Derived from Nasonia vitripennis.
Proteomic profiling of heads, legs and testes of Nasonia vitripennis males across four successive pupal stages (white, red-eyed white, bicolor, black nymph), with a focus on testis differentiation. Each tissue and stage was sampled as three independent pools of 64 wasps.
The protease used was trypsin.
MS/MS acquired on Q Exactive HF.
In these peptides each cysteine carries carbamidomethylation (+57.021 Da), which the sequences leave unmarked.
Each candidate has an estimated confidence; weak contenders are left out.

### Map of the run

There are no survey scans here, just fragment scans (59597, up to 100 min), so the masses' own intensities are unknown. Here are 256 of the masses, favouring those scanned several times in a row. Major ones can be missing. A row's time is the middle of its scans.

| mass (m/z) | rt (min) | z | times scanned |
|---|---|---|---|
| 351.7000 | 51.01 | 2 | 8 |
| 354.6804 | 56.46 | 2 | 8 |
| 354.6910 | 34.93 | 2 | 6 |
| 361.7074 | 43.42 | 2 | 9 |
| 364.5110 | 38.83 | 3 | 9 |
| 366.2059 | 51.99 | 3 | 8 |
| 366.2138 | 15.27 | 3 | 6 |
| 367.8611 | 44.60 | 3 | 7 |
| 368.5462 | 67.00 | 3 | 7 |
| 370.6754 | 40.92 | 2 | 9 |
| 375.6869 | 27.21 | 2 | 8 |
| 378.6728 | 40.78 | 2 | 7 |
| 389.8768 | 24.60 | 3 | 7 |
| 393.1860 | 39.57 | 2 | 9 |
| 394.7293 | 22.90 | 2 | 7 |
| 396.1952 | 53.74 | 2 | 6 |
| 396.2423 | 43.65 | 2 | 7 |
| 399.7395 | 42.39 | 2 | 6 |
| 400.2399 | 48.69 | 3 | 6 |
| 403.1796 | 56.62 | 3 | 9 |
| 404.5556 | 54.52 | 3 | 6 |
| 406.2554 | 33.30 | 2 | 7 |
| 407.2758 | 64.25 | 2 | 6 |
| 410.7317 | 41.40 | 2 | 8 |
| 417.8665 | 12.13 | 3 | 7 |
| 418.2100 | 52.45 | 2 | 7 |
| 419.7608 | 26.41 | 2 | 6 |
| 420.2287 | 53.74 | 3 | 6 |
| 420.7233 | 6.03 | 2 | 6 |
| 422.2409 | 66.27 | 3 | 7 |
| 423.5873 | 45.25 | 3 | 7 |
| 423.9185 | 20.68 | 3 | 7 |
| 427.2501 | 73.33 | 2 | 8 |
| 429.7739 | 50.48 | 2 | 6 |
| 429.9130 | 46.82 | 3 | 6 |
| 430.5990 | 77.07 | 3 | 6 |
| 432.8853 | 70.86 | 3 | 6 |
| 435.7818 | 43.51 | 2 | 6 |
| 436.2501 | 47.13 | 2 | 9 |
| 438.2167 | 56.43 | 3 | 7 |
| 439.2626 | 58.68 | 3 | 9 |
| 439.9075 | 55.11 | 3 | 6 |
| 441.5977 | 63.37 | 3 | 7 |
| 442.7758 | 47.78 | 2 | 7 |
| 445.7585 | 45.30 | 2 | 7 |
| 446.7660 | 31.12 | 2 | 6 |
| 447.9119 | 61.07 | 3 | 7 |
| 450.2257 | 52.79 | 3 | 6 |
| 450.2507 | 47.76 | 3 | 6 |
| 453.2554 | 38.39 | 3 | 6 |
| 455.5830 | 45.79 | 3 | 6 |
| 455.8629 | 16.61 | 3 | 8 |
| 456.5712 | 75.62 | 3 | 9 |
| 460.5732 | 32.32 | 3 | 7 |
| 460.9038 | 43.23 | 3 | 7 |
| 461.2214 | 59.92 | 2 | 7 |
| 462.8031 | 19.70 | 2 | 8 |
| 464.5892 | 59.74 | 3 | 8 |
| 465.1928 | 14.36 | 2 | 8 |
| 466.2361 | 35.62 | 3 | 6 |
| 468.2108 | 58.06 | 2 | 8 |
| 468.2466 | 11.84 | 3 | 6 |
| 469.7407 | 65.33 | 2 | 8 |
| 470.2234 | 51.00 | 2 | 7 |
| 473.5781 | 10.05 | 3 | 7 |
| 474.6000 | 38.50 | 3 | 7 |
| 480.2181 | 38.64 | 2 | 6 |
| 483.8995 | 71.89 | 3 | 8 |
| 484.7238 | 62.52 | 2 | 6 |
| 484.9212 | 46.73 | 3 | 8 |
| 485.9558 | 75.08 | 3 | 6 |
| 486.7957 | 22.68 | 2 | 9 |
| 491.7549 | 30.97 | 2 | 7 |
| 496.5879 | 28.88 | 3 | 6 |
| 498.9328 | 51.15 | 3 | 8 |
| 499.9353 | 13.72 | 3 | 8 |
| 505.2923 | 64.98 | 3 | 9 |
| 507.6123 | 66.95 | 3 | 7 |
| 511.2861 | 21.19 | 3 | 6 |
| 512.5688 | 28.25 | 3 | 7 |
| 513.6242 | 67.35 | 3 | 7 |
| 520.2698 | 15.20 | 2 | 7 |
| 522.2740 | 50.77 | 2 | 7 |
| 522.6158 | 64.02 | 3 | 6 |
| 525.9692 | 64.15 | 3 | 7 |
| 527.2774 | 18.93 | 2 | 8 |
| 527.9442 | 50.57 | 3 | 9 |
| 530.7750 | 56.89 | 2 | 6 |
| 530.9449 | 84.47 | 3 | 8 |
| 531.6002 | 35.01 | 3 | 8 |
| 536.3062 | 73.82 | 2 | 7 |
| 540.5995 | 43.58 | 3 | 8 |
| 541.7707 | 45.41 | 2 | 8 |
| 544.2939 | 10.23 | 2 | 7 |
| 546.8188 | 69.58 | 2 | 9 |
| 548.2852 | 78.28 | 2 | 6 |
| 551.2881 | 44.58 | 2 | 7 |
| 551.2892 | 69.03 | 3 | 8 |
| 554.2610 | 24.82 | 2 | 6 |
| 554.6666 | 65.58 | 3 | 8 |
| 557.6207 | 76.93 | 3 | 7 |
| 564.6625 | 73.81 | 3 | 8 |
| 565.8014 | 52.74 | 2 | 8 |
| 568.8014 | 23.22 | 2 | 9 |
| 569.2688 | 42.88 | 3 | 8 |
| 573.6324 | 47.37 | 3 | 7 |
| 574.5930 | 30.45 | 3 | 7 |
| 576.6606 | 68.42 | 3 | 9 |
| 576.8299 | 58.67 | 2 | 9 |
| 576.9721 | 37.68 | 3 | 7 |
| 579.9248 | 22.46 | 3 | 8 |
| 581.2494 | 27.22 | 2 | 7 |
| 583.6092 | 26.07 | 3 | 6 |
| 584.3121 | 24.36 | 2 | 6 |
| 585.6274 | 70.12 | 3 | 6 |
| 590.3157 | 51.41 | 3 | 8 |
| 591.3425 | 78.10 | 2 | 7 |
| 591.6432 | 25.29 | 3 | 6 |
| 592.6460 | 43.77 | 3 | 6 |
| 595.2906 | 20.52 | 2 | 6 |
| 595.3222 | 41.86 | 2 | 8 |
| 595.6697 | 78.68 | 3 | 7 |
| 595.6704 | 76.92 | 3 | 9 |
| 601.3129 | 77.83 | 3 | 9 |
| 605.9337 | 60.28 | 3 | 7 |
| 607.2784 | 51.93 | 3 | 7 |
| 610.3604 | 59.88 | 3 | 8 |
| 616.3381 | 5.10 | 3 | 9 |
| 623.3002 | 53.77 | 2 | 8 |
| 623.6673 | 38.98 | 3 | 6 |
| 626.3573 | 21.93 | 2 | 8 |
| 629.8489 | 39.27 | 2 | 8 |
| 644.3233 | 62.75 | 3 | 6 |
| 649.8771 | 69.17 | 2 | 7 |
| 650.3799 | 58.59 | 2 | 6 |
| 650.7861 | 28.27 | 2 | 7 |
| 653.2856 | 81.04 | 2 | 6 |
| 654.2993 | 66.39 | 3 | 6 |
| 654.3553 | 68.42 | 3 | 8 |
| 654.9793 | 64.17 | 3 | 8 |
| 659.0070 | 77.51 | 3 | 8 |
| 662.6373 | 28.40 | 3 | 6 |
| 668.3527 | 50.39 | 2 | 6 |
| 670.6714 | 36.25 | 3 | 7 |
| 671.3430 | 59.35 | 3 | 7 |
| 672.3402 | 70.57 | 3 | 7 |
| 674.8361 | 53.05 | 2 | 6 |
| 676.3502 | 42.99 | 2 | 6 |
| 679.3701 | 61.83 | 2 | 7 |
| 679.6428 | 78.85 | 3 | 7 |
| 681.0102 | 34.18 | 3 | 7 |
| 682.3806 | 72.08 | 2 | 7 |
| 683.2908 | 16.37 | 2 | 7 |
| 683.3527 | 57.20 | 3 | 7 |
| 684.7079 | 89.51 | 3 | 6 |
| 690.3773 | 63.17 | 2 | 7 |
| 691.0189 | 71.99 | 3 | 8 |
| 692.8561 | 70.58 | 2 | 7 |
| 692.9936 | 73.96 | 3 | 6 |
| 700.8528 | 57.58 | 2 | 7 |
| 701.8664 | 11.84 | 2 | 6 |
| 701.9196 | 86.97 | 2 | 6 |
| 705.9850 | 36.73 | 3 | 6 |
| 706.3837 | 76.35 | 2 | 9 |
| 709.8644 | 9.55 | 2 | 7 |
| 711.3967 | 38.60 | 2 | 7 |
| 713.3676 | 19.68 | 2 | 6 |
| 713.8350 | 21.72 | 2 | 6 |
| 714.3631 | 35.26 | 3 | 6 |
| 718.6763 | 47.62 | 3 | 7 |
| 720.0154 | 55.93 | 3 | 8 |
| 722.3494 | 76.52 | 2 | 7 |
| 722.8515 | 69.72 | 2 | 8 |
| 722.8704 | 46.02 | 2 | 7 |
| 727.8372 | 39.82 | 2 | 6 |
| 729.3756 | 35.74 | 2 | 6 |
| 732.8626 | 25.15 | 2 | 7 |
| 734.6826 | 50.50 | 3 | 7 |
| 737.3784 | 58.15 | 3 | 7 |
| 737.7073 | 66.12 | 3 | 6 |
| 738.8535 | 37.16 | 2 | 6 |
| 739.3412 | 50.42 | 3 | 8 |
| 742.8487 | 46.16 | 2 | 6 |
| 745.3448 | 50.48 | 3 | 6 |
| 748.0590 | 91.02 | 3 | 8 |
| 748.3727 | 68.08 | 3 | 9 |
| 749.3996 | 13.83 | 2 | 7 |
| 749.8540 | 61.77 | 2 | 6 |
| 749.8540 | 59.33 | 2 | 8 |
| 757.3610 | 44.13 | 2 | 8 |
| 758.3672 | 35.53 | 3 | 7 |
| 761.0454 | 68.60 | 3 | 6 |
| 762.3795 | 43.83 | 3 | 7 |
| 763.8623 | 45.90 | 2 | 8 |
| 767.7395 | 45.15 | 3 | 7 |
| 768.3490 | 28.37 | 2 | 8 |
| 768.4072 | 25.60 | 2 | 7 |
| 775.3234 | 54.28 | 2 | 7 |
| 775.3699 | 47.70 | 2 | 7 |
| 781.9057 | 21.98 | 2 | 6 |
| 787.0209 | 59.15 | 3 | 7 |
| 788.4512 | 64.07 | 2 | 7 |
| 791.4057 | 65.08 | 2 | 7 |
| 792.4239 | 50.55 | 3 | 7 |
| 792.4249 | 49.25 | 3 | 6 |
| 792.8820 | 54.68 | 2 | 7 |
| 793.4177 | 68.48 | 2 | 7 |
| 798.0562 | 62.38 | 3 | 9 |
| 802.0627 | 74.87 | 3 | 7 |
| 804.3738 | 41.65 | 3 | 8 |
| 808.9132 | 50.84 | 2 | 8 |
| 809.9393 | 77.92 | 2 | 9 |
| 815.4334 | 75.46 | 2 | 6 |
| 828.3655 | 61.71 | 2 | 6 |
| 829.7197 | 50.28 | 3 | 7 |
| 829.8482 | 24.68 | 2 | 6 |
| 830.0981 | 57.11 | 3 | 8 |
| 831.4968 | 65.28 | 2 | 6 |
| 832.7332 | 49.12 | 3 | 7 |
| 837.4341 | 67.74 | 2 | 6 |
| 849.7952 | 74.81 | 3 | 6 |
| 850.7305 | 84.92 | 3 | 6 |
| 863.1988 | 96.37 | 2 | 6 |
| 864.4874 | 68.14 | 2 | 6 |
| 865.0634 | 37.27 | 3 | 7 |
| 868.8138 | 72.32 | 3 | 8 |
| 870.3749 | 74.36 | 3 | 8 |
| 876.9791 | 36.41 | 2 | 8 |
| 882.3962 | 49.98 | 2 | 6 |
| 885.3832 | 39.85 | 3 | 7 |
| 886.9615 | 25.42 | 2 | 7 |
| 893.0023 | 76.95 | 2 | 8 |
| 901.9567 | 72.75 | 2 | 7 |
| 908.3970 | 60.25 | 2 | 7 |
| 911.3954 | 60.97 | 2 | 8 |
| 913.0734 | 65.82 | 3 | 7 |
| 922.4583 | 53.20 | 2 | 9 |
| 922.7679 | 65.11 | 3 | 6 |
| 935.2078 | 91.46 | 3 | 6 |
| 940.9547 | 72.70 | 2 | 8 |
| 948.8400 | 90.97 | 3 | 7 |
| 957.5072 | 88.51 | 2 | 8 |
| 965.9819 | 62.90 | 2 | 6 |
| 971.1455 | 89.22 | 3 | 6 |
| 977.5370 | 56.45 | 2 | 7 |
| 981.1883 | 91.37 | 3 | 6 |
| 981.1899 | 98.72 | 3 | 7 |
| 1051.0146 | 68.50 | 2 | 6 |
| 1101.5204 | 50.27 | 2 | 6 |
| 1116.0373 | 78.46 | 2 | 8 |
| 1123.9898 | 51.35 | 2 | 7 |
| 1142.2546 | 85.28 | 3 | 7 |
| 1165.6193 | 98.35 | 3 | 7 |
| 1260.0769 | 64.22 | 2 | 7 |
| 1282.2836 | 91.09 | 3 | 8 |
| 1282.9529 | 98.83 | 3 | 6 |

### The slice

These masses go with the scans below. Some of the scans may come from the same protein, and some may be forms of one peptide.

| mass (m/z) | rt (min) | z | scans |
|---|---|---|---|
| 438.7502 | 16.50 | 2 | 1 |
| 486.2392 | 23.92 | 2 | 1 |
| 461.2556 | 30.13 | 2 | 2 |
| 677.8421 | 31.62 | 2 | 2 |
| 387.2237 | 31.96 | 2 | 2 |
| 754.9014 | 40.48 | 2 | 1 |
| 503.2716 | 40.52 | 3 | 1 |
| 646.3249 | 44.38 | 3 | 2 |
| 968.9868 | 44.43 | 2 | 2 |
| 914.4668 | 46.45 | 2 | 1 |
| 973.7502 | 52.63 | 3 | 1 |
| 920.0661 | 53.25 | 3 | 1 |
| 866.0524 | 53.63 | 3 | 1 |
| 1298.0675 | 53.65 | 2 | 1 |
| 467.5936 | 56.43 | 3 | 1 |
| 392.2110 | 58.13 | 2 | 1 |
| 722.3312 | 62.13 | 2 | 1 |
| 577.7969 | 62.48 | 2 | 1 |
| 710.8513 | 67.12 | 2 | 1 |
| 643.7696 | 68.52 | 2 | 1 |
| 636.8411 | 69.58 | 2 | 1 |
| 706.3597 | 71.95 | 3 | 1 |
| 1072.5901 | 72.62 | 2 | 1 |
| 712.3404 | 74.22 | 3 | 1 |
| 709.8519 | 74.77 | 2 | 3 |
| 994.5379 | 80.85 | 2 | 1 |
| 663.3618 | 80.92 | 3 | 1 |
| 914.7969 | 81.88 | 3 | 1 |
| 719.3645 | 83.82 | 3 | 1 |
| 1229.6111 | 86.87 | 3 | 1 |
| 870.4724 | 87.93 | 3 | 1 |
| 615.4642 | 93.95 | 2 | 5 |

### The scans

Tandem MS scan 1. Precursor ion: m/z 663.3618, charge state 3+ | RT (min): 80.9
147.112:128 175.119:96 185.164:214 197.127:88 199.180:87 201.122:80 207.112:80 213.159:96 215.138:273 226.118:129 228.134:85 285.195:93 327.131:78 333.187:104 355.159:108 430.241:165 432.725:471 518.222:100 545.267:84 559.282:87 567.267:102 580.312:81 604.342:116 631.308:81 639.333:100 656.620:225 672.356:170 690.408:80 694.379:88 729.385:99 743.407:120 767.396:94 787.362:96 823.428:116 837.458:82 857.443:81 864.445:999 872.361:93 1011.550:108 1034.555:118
Likeliest peptide: VINLDQASLGIPQEYLSK (fairly high, 90%)
Fragment assignments: 147.112 y1; 185.164 a2; 201.122 internal SL; 213.159 b2; 226.118 internal PQ; 228.134 internal IN; 355.159 internal PQE; 432.725 y7++; 518.222 internal PQEY; 631.308 internal PQEYL; 639.333 y5; 767.396 y6; 823.428 b8-H2O; 864.445 y7; 1011.550 b10; 1034.555 y9

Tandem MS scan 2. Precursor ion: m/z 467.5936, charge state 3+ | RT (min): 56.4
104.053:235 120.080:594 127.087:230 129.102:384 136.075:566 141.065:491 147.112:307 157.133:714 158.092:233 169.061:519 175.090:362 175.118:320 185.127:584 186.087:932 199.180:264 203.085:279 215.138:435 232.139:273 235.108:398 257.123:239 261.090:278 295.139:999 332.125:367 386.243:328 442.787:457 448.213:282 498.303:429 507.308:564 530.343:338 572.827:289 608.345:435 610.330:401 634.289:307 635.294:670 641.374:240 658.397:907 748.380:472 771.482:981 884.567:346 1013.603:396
Likeliest peptide: ANAMEIIQNIRK (high, 99%)
Fragment assignments: 104.053 imm M; 129.102 y1-H2O; 147.112 y1; 158.092 a2; 169.061 b2-NH3; 175.090 internal AM-CO; 186.087 b2; 203.085 internal AM; 257.123 b3; 261.090 internal ME; 332.125 internal AME; 386.243 y6++; 442.787 y7++; 498.303 y8-H2O++; 507.308 y8++; 530.343 y4; 572.827 y9++; 608.345 y10++; 641.374 y5-NH3; 658.397 y5; 771.482 y6; 884.567 y7; 1013.603 y8

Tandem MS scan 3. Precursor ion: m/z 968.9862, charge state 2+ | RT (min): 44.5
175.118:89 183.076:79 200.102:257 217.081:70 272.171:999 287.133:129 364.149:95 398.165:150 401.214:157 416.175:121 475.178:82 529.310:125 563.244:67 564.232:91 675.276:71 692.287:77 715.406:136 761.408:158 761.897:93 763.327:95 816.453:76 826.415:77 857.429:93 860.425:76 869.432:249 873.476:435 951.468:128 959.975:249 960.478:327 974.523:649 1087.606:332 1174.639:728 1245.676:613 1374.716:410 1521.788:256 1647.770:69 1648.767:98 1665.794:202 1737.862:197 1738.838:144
Likeliest peptide: AQSEFEASLTGTSVKEPR (high, 99%)
Fragment assignments: 175.118 y1; 183.076 b2-NH3; 200.102 b2; 217.081 internal SE; 272.171 y2; 287.133 b3; 364.149 internal SEF; 398.165 b4-H2O; 401.214 y3; 416.175 b4; 529.310 y4; 563.244 b5; 692.287 b6; 715.406 y6; 763.327 b7; 816.453 y7; 860.425 y16-H2O++; 869.432 y16++; 873.476 y8; 959.975 prec-H2O++; 960.478 prec-H2O++ iso1; 974.523 y9; 1087.606 y10; 1174.639 y11; 1245.676 y12; 1374.716 y13; 1521.788 y14; 1647.770 b16-H2O; 1648.767 b16-NH3; 1665.794 b16; 1737.862 y16

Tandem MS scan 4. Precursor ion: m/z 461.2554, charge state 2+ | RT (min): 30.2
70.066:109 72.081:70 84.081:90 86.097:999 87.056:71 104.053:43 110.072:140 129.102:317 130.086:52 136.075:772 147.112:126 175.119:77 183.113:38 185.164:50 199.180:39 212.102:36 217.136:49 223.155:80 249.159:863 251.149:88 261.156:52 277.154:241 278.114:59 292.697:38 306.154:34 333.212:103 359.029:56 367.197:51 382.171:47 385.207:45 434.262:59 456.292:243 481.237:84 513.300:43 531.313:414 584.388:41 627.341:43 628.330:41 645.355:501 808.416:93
Likeliest peptide: LYNPTSVK (high, 99%)
Fragment assignments: 70.066 imm P; 72.081 imm V; 84.081 imm K-NH3; 86.097 imm L/I; 87.056 imm N; 129.102 y1-H2O; 130.086 y1-NH3; 136.075 imm Y; 147.112 y1; 212.102 internal NP; 249.159 a2; 277.154 b2; 278.114 internal YN; 333.212 y3; 385.207 internal PTSV; 434.262 y4; 513.300 y5-H2O; 531.313 y5; 627.341 y6-H2O; 628.330 y6-NH3; 645.355 y6; 808.416 y7

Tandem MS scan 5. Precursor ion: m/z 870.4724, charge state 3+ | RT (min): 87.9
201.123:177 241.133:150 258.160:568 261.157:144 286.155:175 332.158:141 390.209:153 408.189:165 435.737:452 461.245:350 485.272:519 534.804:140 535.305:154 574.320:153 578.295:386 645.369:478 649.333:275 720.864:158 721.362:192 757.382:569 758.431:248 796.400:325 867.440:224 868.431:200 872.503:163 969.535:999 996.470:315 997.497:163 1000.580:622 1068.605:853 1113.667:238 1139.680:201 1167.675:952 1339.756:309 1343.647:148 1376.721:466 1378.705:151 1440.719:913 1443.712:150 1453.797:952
Likeliest peptide: VRGSEEVIVVVPSFLEAFAGLM[Oxidation]NK isolated at M+2 (high, 99%)
Fragment assignments: 261.157 y2; 332.158 internal PSF; 408.189 y3; 435.737 b8++; 485.272 b9++; 534.804 b10++; 535.305 b10++ iso1; 578.295 y5; 649.333 y6; 720.864 y13++; 721.362 y13++ iso1; 757.382 b7; 796.400 y7; 867.440 y8; 969.535 b9; 996.470 y9; 1068.605 b10; 1139.680 a11; 1167.675 b11; 1376.721 y13-CH4SO; 1440.719 y13

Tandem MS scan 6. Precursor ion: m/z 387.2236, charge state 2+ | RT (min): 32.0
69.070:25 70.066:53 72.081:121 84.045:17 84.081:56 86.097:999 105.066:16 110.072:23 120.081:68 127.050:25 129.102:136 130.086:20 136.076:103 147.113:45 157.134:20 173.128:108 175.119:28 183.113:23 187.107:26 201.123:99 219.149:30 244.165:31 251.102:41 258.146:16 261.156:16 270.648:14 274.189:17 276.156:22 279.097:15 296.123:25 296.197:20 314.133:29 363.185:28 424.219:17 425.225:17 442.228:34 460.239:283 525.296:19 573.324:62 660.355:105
Likeliest peptide: ISLPSEK (high, 98%)
Fragment assignments: 70.066 imm P; 84.045 imm E-H2O; 84.081 imm K-NH3; 86.097 imm L/I; 129.102 y1-H2O; 130.086 y1-NH3; 147.113 y1; 173.128 a2; 183.113 b2-H2O; 201.123 b2; 258.146 y2-H2O; 276.156 y2; 296.123 internal PSE-H2O; 296.197 b3-H2O; 314.133 internal PSE; 363.185 y3; 442.228 y4-H2O; 460.239 y4; 573.324 y5; 660.355 y6

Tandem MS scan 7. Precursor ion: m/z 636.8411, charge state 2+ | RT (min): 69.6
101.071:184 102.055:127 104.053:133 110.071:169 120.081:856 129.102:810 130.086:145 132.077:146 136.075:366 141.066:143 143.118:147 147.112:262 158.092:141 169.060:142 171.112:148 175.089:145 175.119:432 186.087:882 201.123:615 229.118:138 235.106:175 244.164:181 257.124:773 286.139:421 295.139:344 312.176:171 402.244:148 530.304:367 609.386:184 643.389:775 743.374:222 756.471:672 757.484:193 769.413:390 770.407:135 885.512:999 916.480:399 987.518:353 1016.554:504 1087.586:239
Relative to scan 2, the neutral mass is about 128.09 Da lighter. Shared peaks include scan 2's b2 and b3. Shifted by that mass: scan 2's y4 to 402.244 (y3 here), y5 to 530.304 (y4 here), y6 to 643.389 (y5 here), y7 to 756.471 (y6 here), y8 to 885.512 (y7 here).
Likeliest peptide: ANAMEIIQNIR (high, 99%)
Fragment assignments: 101.071 imm Q; 102.055 imm E; 104.053 imm M; 158.092 a2; 169.060 b2-NH3; 175.119 y1; 186.087 b2; 257.124 b3; 402.244 y3; 530.304 y4; 643.389 y5; 743.374 b7; 756.471 y6; 885.512 y7; 1016.554 y8; 1087.586 y9

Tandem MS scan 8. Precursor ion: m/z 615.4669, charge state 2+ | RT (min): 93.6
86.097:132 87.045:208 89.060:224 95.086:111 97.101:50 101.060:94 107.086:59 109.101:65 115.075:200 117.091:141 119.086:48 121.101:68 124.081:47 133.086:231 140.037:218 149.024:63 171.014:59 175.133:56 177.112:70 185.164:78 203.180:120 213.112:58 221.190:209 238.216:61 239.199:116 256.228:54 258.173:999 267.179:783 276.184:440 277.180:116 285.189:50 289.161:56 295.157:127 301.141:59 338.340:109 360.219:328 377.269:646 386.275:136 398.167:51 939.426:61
Likeliest peptide: unassigned

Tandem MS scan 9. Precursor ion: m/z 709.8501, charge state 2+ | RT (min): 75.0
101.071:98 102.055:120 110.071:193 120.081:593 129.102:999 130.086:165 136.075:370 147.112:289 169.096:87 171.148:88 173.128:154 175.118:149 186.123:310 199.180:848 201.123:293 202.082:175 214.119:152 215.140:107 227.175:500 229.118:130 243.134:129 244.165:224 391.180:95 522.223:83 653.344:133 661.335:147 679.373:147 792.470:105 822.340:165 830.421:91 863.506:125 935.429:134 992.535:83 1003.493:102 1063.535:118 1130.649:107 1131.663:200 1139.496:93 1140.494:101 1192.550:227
Likeliest peptide: ILEQLNWMDEK (high, 99%)
Fragment assignments: 101.071 imm Q; 102.055 imm E; 129.102 y1-H2O; 130.086 y1-NH3; 147.112 y1; 199.180 a2; 227.175 b2; 391.180 y3; 522.223 y4; 822.340 y6; 935.429 y7

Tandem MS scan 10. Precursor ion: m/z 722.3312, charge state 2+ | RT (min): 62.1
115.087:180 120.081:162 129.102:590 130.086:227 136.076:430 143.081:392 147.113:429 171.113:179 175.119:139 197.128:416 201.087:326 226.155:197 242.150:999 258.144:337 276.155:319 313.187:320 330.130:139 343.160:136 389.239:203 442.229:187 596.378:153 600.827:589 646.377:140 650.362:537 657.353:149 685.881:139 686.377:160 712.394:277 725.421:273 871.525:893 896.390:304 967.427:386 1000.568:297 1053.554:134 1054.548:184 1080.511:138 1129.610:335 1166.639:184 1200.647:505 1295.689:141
Likeliest peptide: EAYLAYNEWER (fairly high, 90%)
Fragment assignments: 136.076 imm Y; 175.119 y1; 201.087 b2; 896.390 y6; 967.427 y7; 1080.511 y8

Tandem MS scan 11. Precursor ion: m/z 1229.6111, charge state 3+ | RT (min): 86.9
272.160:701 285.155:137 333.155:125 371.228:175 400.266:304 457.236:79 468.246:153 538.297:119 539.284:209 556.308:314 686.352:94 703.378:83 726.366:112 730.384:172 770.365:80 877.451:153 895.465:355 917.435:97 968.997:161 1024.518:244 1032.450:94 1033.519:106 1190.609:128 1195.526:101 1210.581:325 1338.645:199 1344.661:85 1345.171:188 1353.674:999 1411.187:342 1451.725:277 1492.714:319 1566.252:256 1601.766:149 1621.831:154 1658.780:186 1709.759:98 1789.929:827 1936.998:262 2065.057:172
Likeliest peptide: SAIVNAFYDPTENSIQFPAGILQGEFFTNDRPK (high, 99%)
Fragment assignments: 272.160 b3; 285.155 internal VNA; 333.155 internal NAF; 371.228 b4; 400.266 y3; 468.246 b5-NH3; 538.297 b6-H2O; 539.284 b6-NH3; 556.308 b6; 686.352 b7-NH3; 703.378 b7; 726.366 y12++; 730.384 y6; 877.451 y7; 895.465 y16++; 968.997 y17++; 1024.518 y8; 1210.581 y10; 1338.645 y11; 1344.661 y24-H2O++; 1345.171 y24-NH3++; 1353.674 y24++; 1411.187 y25++; 1451.725 y12; 1492.714 y26++; 1566.252 y27++; 1601.766 y28++; 1621.831 y14; 1658.780 y29++; 1789.929 y16; 1936.998 y17; 2065.057 y18

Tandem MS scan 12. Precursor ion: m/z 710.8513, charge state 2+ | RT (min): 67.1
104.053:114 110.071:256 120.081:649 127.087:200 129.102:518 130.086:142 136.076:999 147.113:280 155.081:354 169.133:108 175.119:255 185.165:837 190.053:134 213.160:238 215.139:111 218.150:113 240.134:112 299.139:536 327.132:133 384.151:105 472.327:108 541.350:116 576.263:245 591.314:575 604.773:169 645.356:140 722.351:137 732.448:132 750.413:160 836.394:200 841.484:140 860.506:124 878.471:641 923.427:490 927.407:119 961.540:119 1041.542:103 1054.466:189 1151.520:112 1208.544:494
Likeliest peptide: VIGPMSNMPEFAK (high, 99%)
Fragment assignments: 104.053 imm M; 120.081 imm F; 127.087 internal GP-CO; 129.102 y1-H2O; 130.086 y1-NH3; 147.113 y1; 155.081 internal GP; 185.165 a2; 213.160 b2; 218.150 y2; 576.263 y10++; 591.314 y5; 604.773 y11++; 722.351 y6; 836.394 y7; 923.427 y8; 1054.466 y9; 1151.520 y10; 1208.544 y11

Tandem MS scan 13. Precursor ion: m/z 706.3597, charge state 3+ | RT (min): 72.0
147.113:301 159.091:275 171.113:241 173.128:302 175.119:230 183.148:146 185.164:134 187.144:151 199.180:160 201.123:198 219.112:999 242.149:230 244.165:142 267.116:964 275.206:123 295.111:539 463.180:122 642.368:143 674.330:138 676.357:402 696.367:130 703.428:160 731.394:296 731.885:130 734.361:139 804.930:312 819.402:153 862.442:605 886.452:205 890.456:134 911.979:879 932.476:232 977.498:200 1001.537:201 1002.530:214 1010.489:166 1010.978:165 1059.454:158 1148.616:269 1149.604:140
Likeliest peptide: YMVDFAEIFGANREQAKK (fairly high, 90%)
Fragment assignments: 147.113 y1; 219.112 internal FA; 267.116 a2; 275.206 y2; 295.111 b2; 463.180 internal DFAE; 731.394 y13++; 804.930 y14++; 862.442 y15++; 911.979 y16++; 977.498 y17++; 1001.537 y9; 1148.616 y10

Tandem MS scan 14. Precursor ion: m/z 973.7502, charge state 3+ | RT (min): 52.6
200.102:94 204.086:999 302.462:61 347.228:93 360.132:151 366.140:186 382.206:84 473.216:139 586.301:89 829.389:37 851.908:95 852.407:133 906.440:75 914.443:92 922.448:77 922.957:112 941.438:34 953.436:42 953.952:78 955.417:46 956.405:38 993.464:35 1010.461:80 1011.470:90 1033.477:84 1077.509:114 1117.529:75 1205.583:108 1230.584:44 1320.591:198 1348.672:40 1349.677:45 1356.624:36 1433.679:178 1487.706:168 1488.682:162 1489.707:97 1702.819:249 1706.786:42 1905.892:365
Likeliest peptide: AQCIIDQYSN[Glycan:HexNAc2Hex5]YTVK (fairly high, 90%)
Fragment assignments: 200.102 b2; 204.086 oxonium HexNAc; 347.228 y3; 360.132 b3; 366.140 oxonium HexHexNAc; 473.216 b4; 586.301 b5; 829.389 b7; 851.908 Y0++; 852.407 Y0++ iso1; 953.436 Y1++; 1117.529 y9; 1230.584 y10; 1702.819 Y0; 1905.892 Y1

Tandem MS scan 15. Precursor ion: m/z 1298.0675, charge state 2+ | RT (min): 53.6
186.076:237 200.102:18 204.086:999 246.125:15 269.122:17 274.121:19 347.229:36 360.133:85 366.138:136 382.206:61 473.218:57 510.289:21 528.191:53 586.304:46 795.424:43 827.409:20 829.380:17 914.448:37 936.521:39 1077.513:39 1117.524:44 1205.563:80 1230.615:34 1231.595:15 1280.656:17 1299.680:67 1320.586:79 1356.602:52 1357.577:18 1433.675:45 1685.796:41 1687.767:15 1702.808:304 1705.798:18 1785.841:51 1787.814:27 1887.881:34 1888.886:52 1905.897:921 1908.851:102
Likeliest peptide: AQCIIDQYSN[Glycan:HexNAc2Hex3]YTVK (fairly high, 90%)
Fragment assignments: 186.076 oxonium HexNAc-H2O; 200.102 b2; 204.086 oxonium HexNAc; 274.121 internal CI; 347.229 y3; 360.133 b3; 366.138 oxonium HexHexNAc; 473.218 b4; 510.289 y4; 528.191 oxonium Hex2HexNAc; 586.304 b5; 829.380 b7; 1117.524 y9; 1230.615 y10; 1356.602 b11; 1702.808 Y0; 1905.897 Y1

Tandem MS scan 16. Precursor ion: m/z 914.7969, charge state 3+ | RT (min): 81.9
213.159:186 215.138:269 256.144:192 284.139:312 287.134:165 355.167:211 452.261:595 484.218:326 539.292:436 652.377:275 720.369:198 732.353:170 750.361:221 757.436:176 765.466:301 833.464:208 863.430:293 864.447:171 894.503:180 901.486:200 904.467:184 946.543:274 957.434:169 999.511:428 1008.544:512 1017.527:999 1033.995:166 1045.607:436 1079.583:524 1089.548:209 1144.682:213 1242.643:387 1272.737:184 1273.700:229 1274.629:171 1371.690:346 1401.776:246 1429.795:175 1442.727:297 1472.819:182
Likeliest peptide: ELESKYPGIPWAEYANELLSPHAK (high, 99%)
Fragment assignments: 215.138 a2; 256.144 internal PW-CO; 284.139 internal PW; 452.261 y4; 484.218 internal PWAE; 539.292 y5; 652.377 y6; 732.353 b6-H2O; 750.361 b6; 765.466 y7; 863.430 y15++; 894.503 y8; 999.511 b9-H2O; 1008.544 y9; 1017.527 b9; 1079.583 y10; 1242.643 y11; 1371.690 b12; 1442.727 y13

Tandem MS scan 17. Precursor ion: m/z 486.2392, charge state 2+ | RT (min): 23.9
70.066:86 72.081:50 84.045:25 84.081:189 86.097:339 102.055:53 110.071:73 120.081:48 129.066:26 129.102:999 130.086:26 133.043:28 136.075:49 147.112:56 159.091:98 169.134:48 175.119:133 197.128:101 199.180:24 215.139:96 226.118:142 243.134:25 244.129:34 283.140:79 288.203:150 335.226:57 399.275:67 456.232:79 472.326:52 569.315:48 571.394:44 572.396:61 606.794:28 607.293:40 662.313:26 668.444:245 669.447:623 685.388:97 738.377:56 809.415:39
Likeliest peptide: TDWISHGR (fairly high, 90%)
Fragment assignments: 86.097 imm L/I; 110.071 imm H; 159.091 imm W; 175.119 y1; 456.232 y4; 569.315 y5; 738.377 y6-NH3

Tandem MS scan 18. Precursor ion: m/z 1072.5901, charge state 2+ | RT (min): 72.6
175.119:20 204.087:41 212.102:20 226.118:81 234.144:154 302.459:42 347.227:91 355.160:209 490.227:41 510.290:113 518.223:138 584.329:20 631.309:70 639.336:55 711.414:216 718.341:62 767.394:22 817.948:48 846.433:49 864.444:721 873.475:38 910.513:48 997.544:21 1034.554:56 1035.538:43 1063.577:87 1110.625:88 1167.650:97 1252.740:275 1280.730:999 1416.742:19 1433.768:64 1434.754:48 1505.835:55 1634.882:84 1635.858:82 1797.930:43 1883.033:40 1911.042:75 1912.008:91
Relative to scan 1, this peptide measures about 156.10 Da heavier. The peaks in common include that scan's y5, y6, y7 and y9. Shifted by that mass: scan 1's b10 to 1167.650 (b11 here).
Likeliest peptide: RVINLDQASLGIPQEYLSK (high, 99%)
Fragment assignments: 226.118 internal PQ; 234.144 y2; 347.227 y3; 355.160 internal PQE; 510.290 y4; 518.223 internal PQEY; 584.329 b11++; 631.309 internal PQEYL; 639.336 y5; 711.414 b6; 718.341 internal PQEYLS; 767.394 y6; 817.948 b15++; 846.433 y7-H2O; 864.444 y7; 910.513 b8; 997.544 b9; 1034.554 y9; 1063.577 prec-H2O++; 1110.625 b10; 1167.650 b11; 1252.740 a12; 1280.730 b12; 1416.742 y13-NH3; 1433.768 y13; 1505.835 b14; 1634.882 b15; 1797.930 b16; 1883.033 a17; 1911.042 b17

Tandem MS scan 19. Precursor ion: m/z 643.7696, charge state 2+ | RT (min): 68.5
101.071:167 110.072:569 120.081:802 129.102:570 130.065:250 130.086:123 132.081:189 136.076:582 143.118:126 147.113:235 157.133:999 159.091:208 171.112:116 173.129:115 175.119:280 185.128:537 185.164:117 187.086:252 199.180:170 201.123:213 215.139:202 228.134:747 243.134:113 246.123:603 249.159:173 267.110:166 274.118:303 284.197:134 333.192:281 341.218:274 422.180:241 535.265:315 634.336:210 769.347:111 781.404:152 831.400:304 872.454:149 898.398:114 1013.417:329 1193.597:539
Likeliest peptide: SWDESSFDWK (high, 99%)
Fragment assignments: 120.081 imm F; 129.102 y1-H2O; 130.086 y1-NH3; 147.113 y1; 159.091 imm W; 246.123 a2; 274.118 b2; 333.192 y2; 769.347 y6; 898.398 y7; 1013.417 y8

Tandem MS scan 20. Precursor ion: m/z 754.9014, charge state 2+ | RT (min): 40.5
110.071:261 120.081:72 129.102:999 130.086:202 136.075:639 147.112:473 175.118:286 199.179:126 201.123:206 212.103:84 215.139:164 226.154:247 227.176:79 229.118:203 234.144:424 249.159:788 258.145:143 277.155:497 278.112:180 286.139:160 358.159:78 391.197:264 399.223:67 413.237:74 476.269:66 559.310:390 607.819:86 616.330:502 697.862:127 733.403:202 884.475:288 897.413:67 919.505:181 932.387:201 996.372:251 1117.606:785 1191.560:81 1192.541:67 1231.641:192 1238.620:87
Likeliest peptide: LYNPTSVKELESK isolated at M+1 (high, 99%)
Fragment assignments: 129.102 y1-H2O; 130.086 y1-NH3; 136.075 imm Y; 147.112 y1; 212.103 internal NP; 234.144 y2; 249.159 a2; 258.145 internal KE; 277.155 b2; 278.112 internal YN; 286.139 internal PTS; 391.197 b3; 476.269 y4; 559.310 y10++; 607.819 y11-NH3++; 616.330 y11++; 697.862 y12++; 733.403 y6; 919.505 y8; 1117.606 y10; 1231.641 y11

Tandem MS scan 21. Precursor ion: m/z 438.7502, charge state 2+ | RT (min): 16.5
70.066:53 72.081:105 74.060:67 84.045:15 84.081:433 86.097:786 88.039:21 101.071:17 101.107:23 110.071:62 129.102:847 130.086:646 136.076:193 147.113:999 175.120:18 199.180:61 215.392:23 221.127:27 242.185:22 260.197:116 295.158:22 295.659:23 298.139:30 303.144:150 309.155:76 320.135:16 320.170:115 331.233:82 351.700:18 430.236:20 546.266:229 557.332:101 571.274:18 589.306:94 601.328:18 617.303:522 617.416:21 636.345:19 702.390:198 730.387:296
Likeliest peptide: YRPEALK (fairly high, 95%)
Fragment assignments: 70.066 imm P; 84.045 imm E-H2O; 84.081 imm K-NH3; 86.097 imm L/I; 101.107 imm K; 129.102 y1-H2O; 130.086 y1-NH3; 136.076 imm Y; 147.113 y1; 242.185 y2-H2O; 260.197 y2; 298.139 internal PEA; 303.144 b2-NH3; 309.155 b5++; 320.170 b2; 331.233 y3; 430.236 prec-NH3++; 546.266 b4; 557.332 y5; 589.306 a5; 617.303 b5; 702.390 a6; 730.387 b6

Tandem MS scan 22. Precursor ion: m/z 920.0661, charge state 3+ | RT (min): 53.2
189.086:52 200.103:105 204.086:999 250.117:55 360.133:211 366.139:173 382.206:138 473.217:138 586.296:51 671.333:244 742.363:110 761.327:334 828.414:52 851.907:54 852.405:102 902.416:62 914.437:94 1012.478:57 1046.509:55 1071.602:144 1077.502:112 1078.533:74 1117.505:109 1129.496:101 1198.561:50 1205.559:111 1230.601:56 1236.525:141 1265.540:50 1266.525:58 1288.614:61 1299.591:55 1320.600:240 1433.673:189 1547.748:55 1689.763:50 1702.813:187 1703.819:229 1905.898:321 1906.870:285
Likeliest peptide: AQCIIDQYSN[Glycan:HexNAc2Hex4]YTVK isolated at M+1 (fairly high, 90%)
Fragment assignments: 200.103 b2; 204.086 oxonium HexNAc; 360.133 b3; 366.139 oxonium HexHexNAc; 473.217 b4; 586.296 b5; 851.907 Y0++; 852.405 Y0++ iso1; 1117.505 y9; 1230.601 y10; 1702.813 Y0; 1703.819 Y0 iso1; 1905.898 Y1

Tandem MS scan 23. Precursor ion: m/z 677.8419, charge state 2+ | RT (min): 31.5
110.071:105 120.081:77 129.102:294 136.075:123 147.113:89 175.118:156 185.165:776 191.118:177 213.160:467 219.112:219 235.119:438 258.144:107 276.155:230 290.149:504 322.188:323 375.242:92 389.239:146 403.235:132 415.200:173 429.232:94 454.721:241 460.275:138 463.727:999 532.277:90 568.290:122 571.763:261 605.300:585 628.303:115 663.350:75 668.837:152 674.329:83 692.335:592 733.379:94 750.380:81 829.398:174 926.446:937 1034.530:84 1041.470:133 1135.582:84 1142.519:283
Likeliest peptide: VITDPHSPGEFR (high, 99%)
Fragment assignments: 110.071 imm H; 120.081 imm F; 175.118 y1; 185.165 a2; 213.160 b2; 235.119 internal PH; 322.188 y2; 415.200 y7++; 429.232 b4; 454.721 y8-H2O++; 463.727 y8++; 571.763 y10++; 605.300 y5; 628.303 y11++; 663.350 b6; 668.837 prec-H2O++; 674.329 y6-H2O; 692.335 y6; 750.380 b7; 829.398 y7; 926.446 y8; 1041.470 y9; 1142.519 y10

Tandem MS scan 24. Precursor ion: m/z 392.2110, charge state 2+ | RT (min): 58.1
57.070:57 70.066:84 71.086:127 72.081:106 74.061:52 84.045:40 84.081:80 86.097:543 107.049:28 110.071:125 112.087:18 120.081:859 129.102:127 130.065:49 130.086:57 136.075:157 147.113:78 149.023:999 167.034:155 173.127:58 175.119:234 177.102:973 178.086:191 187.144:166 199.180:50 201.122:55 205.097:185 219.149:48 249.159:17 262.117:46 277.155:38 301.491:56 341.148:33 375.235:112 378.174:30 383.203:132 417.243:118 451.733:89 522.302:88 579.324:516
Likeliest peptide: GFGFSIR (low, 50%) / GFGFSLR (low, 50%)
Fragment assignments, taking the likeliest candidate: 86.097 imm L/I; 112.087 imm R-NH3; 120.081 imm F; 173.127 internal SI-CO; 175.119 y1; 177.102 a2; 201.122 internal SI; 205.097 b2; 262.117 b3; 375.235 y3; 383.203 prec-H2O++; 522.302 y4; 579.324 y5

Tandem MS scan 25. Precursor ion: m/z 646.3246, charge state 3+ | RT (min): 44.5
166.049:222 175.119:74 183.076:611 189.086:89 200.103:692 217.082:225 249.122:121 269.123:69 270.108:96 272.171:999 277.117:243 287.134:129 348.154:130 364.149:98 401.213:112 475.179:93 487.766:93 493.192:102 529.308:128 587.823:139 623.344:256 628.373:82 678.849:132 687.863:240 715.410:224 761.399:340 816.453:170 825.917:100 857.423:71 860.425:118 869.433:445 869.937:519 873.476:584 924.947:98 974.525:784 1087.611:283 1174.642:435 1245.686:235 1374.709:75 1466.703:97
The same neutral mass as scan 3, in a different charge state and at about the same time. Shared peaks include scan 3's y7, y8, y9, y10, y11, y12, y13 and y16++.
Likeliest peptide: AQSEFEASLTGTSVKEPR (high, 99%)
Fragment assignments: 175.119 y1; 183.076 b2-NH3; 189.086 internal TS; 200.103 b2; 217.082 internal SE; 249.122 internal EF-CO; 269.123 b3-H2O; 270.108 b3-NH3; 272.171 y2; 277.117 internal EF; 287.134 b3; 348.154 internal FEA; 364.149 internal SEF; 401.213 y3; 487.766 y9++; 493.192 internal SEFE; 529.308 y4; 587.823 y11++; 623.344 y12++; 628.373 y5; 687.863 y13++; 715.410 y6; 761.399 y14++; 816.453 y7; 825.917 y15++; 860.425 y16-H2O++; 869.433 y16++; 869.937 y16++ iso1; 873.476 y8; 924.947 y17-NH3++; 974.525 y9; 1087.611 y10; 1174.642 y11; 1245.686 y12; 1374.709 y13

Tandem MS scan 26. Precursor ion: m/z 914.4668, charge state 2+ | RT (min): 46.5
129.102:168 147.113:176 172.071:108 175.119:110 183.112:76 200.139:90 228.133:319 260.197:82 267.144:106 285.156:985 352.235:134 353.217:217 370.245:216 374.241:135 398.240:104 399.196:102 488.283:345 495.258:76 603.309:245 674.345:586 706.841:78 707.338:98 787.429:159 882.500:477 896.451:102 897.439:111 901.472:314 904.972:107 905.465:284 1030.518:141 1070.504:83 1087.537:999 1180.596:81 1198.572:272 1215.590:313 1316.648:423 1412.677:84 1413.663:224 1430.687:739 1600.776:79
Likeliest peptide: INGINTQGENIADNGGIK (low, 50%) / LNGINTQGENIADNGGIK (low, 50%)
Fragment assignments, taking the likeliest candidate: 129.102 y1-H2O; 147.113 y1; 172.071 internal NG; 200.139 a2; 228.133 b2; 260.197 y2; 267.144 b3-H2O; 285.156 b3; 370.245 a4; 374.241 y4; 398.240 b4; 399.196 internal NGIN; 488.283 y5; 495.258 b5-NH3; 603.309 y6; 674.345 y7; 706.841 y14-H2O++; 707.338 y14-NH3++; 787.429 y8; 901.472 y9; 905.465 prec-H2O++; 1030.518 y10; 1070.504 y11-NH3; 1087.537 y11; 1198.572 y12-NH3; 1215.590 y12; 1316.648 y13; 1412.677 y14-H2O; 1413.663 y14-NH3; 1430.687 y14; 1600.776 y16

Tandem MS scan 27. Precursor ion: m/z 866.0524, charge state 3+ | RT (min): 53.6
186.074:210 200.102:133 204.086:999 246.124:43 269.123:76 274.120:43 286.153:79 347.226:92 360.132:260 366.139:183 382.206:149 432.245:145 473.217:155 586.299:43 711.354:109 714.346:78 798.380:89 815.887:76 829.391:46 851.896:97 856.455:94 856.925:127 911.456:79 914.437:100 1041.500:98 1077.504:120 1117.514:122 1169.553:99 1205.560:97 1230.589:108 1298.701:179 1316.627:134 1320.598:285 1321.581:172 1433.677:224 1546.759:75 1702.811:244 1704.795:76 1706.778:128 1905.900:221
Likeliest peptide: AQCIIDQYSN[Glycan:HexNAc2Hex3]YTVK isolated at M+1 (fairly high, 90%)
Fragment assignments: 186.074 oxonium HexNAc-H2O; 200.102 b2; 204.086 oxonium HexNAc; 246.124 internal CI-CO; 274.120 internal CI; 347.226 y3; 360.132 b3; 366.139 oxonium HexHexNAc; 473.217 b4; 586.299 b5; 829.391 b7; 851.896 Y0++; 1117.514 y9; 1230.589 y10; 1702.811 Y0; 1905.900 Y1

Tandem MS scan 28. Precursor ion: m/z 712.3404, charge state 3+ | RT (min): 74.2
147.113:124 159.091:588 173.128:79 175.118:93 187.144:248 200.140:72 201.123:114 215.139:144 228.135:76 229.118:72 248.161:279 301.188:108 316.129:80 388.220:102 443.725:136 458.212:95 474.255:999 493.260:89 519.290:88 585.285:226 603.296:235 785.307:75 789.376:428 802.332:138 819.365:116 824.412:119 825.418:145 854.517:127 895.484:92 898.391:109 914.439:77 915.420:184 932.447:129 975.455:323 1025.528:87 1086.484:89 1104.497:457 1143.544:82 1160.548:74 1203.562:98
Likeliest peptide: QFDKEGNLVEWWEPETK (high, 99%)
Fragment assignments: 147.113 y1; 159.091 imm W; 200.140 internal NL-CO; 228.135 internal NL; 229.118 y4-NH3++; 248.161 y2; 316.129 internal EW; 458.212 b8-NH3++; 474.255 y4; 585.285 y5-H2O; 603.296 y5; 789.376 y6; 802.332 b7-NH3; 819.365 b7; 914.439 b8-H2O; 915.420 b8-NH3; 932.447 b8; 975.455 y7; 1086.484 y8-H2O; 1104.497 y8; 1160.548 b10; 1203.562 y9

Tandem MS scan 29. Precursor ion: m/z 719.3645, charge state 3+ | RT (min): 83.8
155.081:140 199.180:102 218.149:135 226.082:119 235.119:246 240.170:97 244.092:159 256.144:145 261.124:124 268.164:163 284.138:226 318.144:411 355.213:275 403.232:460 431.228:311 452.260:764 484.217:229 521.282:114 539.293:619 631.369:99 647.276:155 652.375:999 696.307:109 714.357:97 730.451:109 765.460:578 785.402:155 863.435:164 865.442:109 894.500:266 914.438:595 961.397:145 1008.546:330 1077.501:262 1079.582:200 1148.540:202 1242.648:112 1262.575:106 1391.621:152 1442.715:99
Relative to scan 16, the neutral mass is about 586.30 Da lighter. The peaks in common include that scan's y6, y7, y8, y9, y10, y11, y13 and y15++. Shifted by that mass: scan 16's b9 to 431.228 (b4 here), b12 to 785.402 (b7 here).
Likeliest peptide: YPGIPWAEYANELLSPHAK (fairly high, 85%) / PYGIPWAEYANELLSPHAK (very low, 15%)
Fragment assignments, taking the likeliest candidate: 155.081 internal PG; 218.149 y2; 226.082 internal NE-H2O; 235.119 internal PH; 244.092 internal NE; 256.144 internal PW-CO; 261.124 b2; 268.164 internal PGI; 284.138 internal PW; 318.144 b3; 403.232 a4; 431.228 b4; 452.260 y4; 484.217 internal PWAE; 521.282 y5-H2O; 539.293 y5; 652.375 y6; 714.357 b6; 765.460 y7; 785.402 b7; 863.435 y15++; 894.500 y8; 914.438 b8; 1008.546 y9; 1077.501 b9; 1079.582 y10; 1148.540 b10; 1242.648 y11; 1262.575 b11; 1391.621 b12; 1442.715 y13

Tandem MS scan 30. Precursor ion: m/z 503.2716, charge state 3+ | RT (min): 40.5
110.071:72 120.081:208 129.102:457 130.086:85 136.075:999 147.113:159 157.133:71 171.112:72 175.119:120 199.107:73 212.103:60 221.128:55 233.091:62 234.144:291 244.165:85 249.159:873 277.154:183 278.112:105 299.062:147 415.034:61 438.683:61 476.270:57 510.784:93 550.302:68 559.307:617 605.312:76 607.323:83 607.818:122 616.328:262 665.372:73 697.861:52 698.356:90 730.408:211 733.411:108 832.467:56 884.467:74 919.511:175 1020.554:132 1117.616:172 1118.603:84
Relative to scan 4, this peptide measures about 586.30 Da heavier. Recurring here: scan 4's b2 and y1. Shifted by that mass: scan 4's y3 to 919.511 (y8 here), y4 to 1020.554 (y9 here), y5 to 1117.616 (y10 here).
Likeliest peptide: LYNPTSVKELESK (high, 99%)
Fragment assignments: 129.102 y1-H2O; 130.086 y1-NH3; 136.075 imm Y; 147.113 y1; 171.112 internal PT-CO; 199.107 internal PT; 212.103 internal NP; 234.144 y2; 249.159 a2; 277.154 b2; 278.112 internal YN; 476.270 y4; 510.784 y9++; 550.302 y10-H2O++; 559.307 y10++; 605.312 y5; 607.323 y11-H2O++; 607.818 y11-NH3++; 616.328 y11++; 697.861 y12++; 733.411 y6; 919.511 y8; 1020.554 y9; 1117.616 y10

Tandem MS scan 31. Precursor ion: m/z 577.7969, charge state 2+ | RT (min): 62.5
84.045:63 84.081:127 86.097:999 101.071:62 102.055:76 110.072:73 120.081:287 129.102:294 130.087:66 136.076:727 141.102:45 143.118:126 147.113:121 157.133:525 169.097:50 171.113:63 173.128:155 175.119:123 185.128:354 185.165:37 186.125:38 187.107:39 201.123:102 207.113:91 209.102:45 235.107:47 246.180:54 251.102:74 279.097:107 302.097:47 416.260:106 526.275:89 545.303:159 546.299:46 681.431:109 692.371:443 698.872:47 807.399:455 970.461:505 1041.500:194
Likeliest peptide: LAYDFEQLR (high, 99%)
Fragment assignments: 84.045 imm E-H2O; 86.097 imm L/I; 101.071 imm Q; 102.055 imm E; 120.081 imm F; 136.076 imm Y; 157.133 a2; 175.119 y1; 185.128 b2; 207.113 internal AY-CO; 235.107 internal AY; 251.102 internal YD-CO; 279.097 internal YD; 416.260 y3; 545.303 y4; 692.371 y5; 807.399 y6; 970.461 y7; 1041.500 y8

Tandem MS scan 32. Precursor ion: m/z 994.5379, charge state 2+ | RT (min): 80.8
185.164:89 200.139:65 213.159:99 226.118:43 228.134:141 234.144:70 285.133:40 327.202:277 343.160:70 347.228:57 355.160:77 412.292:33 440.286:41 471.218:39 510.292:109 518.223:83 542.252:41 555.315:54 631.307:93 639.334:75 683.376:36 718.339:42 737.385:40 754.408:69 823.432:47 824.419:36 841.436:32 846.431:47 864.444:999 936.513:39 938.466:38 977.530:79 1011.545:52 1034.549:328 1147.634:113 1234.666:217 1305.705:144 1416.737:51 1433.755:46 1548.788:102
Same neutral mass as scan 1, at another charge and at about the same time. The peaks in common include scan 1's b2, b10, y5, y7 and y9.
Likeliest peptide: VINLDQASLGIPQEYLSK (high, 99%)
Fragment assignments: 185.164 a2; 200.139 internal IN-CO; 213.159 b2; 226.118 internal PQ; 228.134 internal IN; 234.144 y2; 327.202 b3; 343.160 internal NLD; 347.228 y3; 355.160 internal PQE; 412.292 a4; 440.286 b4; 471.218 internal NLDQ; 510.292 y4; 518.223 internal PQEY; 555.315 b5; 631.307 internal PQEYL; 639.334 y5; 683.376 b6; 718.339 internal PQEYLS; 737.385 b7-NH3; 754.408 b7; 823.432 b8-H2O; 824.419 b8-NH3; 841.436 b8; 846.431 y7-H2O; 864.444 y7; 936.513 b9-H2O; 977.530 y8; 1011.545 b10; 1034.549 y9; 1147.634 y10; 1234.666 y11; 1305.705 y12; 1416.737 y13-NH3; 1433.755 y13; 1548.788 y14

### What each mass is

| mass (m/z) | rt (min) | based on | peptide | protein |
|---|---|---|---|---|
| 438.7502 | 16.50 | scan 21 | YRPEALK | Membrane metallo-endopeptidase-like 1 (A0A7M7H6E2) |
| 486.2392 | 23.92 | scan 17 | TDWISHGR | Membrane metallo-endopeptidase-like 1 (A0A7M7H6E2) |
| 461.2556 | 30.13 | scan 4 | LYNPTSVK | Membrane metallo-endopeptidase-like 1 (A0A7M7H6E2) |
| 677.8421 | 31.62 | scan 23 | VITDPHSPGEFR | Membrane metallo-endopeptidase-like 1 (A0A7M7H6E2) |
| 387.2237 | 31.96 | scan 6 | ISLPSEK | Membrane metallo-endopeptidase-like 1 (A0A7M7H6E2) |
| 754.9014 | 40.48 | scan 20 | LYNPTSVKELESK isolated at M+1 | Membrane metallo-endopeptidase-like 1 (A0A7M7H6E2) |
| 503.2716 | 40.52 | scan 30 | LYNPTSVKELESK | Membrane metallo-endopeptidase-like 1 (A0A7M7H6E2) |
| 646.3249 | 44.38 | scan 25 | AQSEFEASLTGTSVKEPR | Membrane metallo-endopeptidase-like 1 (A0A7M7H6E2) |
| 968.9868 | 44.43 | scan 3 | AQSEFEASLTGTSVKEPR | Membrane metallo-endopeptidase-like 1 (A0A7M7H6E2) |
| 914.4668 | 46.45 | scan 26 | INGINTQGENIADNGGIK (I or L uncertain) | Membrane metallo-endopeptidase-like 1 (A0A7M7H6E2) |
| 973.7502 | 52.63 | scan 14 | AQCIIDQYSN[Glycan:HexNAc2Hex5]YTVK | Membrane metallo-endopeptidase-like 1 (A0A7M7H6E2) |
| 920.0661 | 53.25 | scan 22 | AQCIIDQYSN[Glycan:HexNAc2Hex4]YTVK isolated at M+1 | Membrane metallo-endopeptidase-like 1 (A0A7M7H6E2) |
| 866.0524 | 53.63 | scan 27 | AQCIIDQYSN[Glycan:HexNAc2Hex3]YTVK isolated at M+1 | Membrane metallo-endopeptidase-like 1 (A0A7M7H6E2) |
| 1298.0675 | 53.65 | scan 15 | AQCIIDQYSN[Glycan:HexNAc2Hex3]YTVK | Membrane metallo-endopeptidase-like 1 (A0A7M7H6E2) |
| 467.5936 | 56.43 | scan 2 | ANAMEIIQNIRK | Membrane metallo-endopeptidase-like 1 (A0A7M7H6E2) |
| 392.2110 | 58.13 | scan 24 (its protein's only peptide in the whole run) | GFGFSIR (I or L uncertain) | Magi (A0A7M7T6E6) (rests on one peptide) |
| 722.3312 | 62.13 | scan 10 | EAYLAYNEWER | Membrane metallo-endopeptidase-like 1 (A0A7M7H6E2) |
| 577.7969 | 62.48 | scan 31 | LAYDFEQLR | Membrane metallo-endopeptidase-like 1 (A0A7M7H6E2) |
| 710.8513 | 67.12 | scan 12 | VIGPMSNMPEFAK | Membrane metallo-endopeptidase-like 1 (A0A7M7H6E2) |
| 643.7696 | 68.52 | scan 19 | SWDESSFDWK | Membrane metallo-endopeptidase-like 1 (A0A7M7H6E2) |
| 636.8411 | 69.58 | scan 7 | ANAMEIIQNIR | Membrane metallo-endopeptidase-like 1 (A0A7M7H6E2) |
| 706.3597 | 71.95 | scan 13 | YMVDFAEIFGANREQAKK | Membrane metallo-endopeptidase-like 1 (A0A7M7H6E2) |
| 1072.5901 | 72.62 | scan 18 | RVINLDQASLGIPQEYLSK | Membrane metallo-endopeptidase-like 1 (A0A7M7H6E2) |
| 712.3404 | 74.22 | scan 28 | QFDKEGNLVEWWEPETK | Membrane metallo-endopeptidase-like 1 (A0A7M7H6E2) |
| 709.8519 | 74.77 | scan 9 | ILEQLNWMDEK | Membrane metallo-endopeptidase-like 1 (A0A7M7H6E2) |
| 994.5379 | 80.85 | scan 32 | VINLDQASLGIPQEYLSK | Membrane metallo-endopeptidase-like 1 (A0A7M7H6E2) |
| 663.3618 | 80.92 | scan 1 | VINLDQASLGIPQEYLSK | Membrane metallo-endopeptidase-like 1 (A0A7M7H6E2) |
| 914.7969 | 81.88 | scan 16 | ELESKYPGIPWAEYANELLSPHAK | Membrane metallo-endopeptidase-like 1 (A0A7M7H6E2) |
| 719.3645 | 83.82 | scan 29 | YPGIPWAEYANELLSPHAK | Membrane metallo-endopeptidase-like 1 (A0A7M7H6E2) |
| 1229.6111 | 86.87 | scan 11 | SAIVNAFYDPTENSIQFPAGILQGEFFTNDRPK | Membrane metallo-endopeptidase-like 1 (A0A7M7H6E2) |
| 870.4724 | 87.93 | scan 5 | VRGSEEVIVVVPSFLEAFAGLM[Oxidation]NK isolated at M+2 | Membrane metallo-endopeptidase-like 1 (A0A7M7H6E2) |
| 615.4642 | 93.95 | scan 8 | unassigned | - |

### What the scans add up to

- Scans 1, 2, 3, 4, 5, 6, 7, 9, 10, 11, 12, 13, 14, 15, 16, 17, 18, 19, 20, 21, 22, 23, 25, 26, 27, 28, 29, 30, 31 and 32: 24 peptides of Membrane metallo-endopeptidase-like 1 (A0A7M7H6E2). These scans cover residues 187-196, 227-245, 258-275, 290-296, 303-358, 387-404, 435-446, 451-461, 515-523, 529-569, 594-610, 617-630, 636-664, 696-702 and 705-729 of its 748 residues.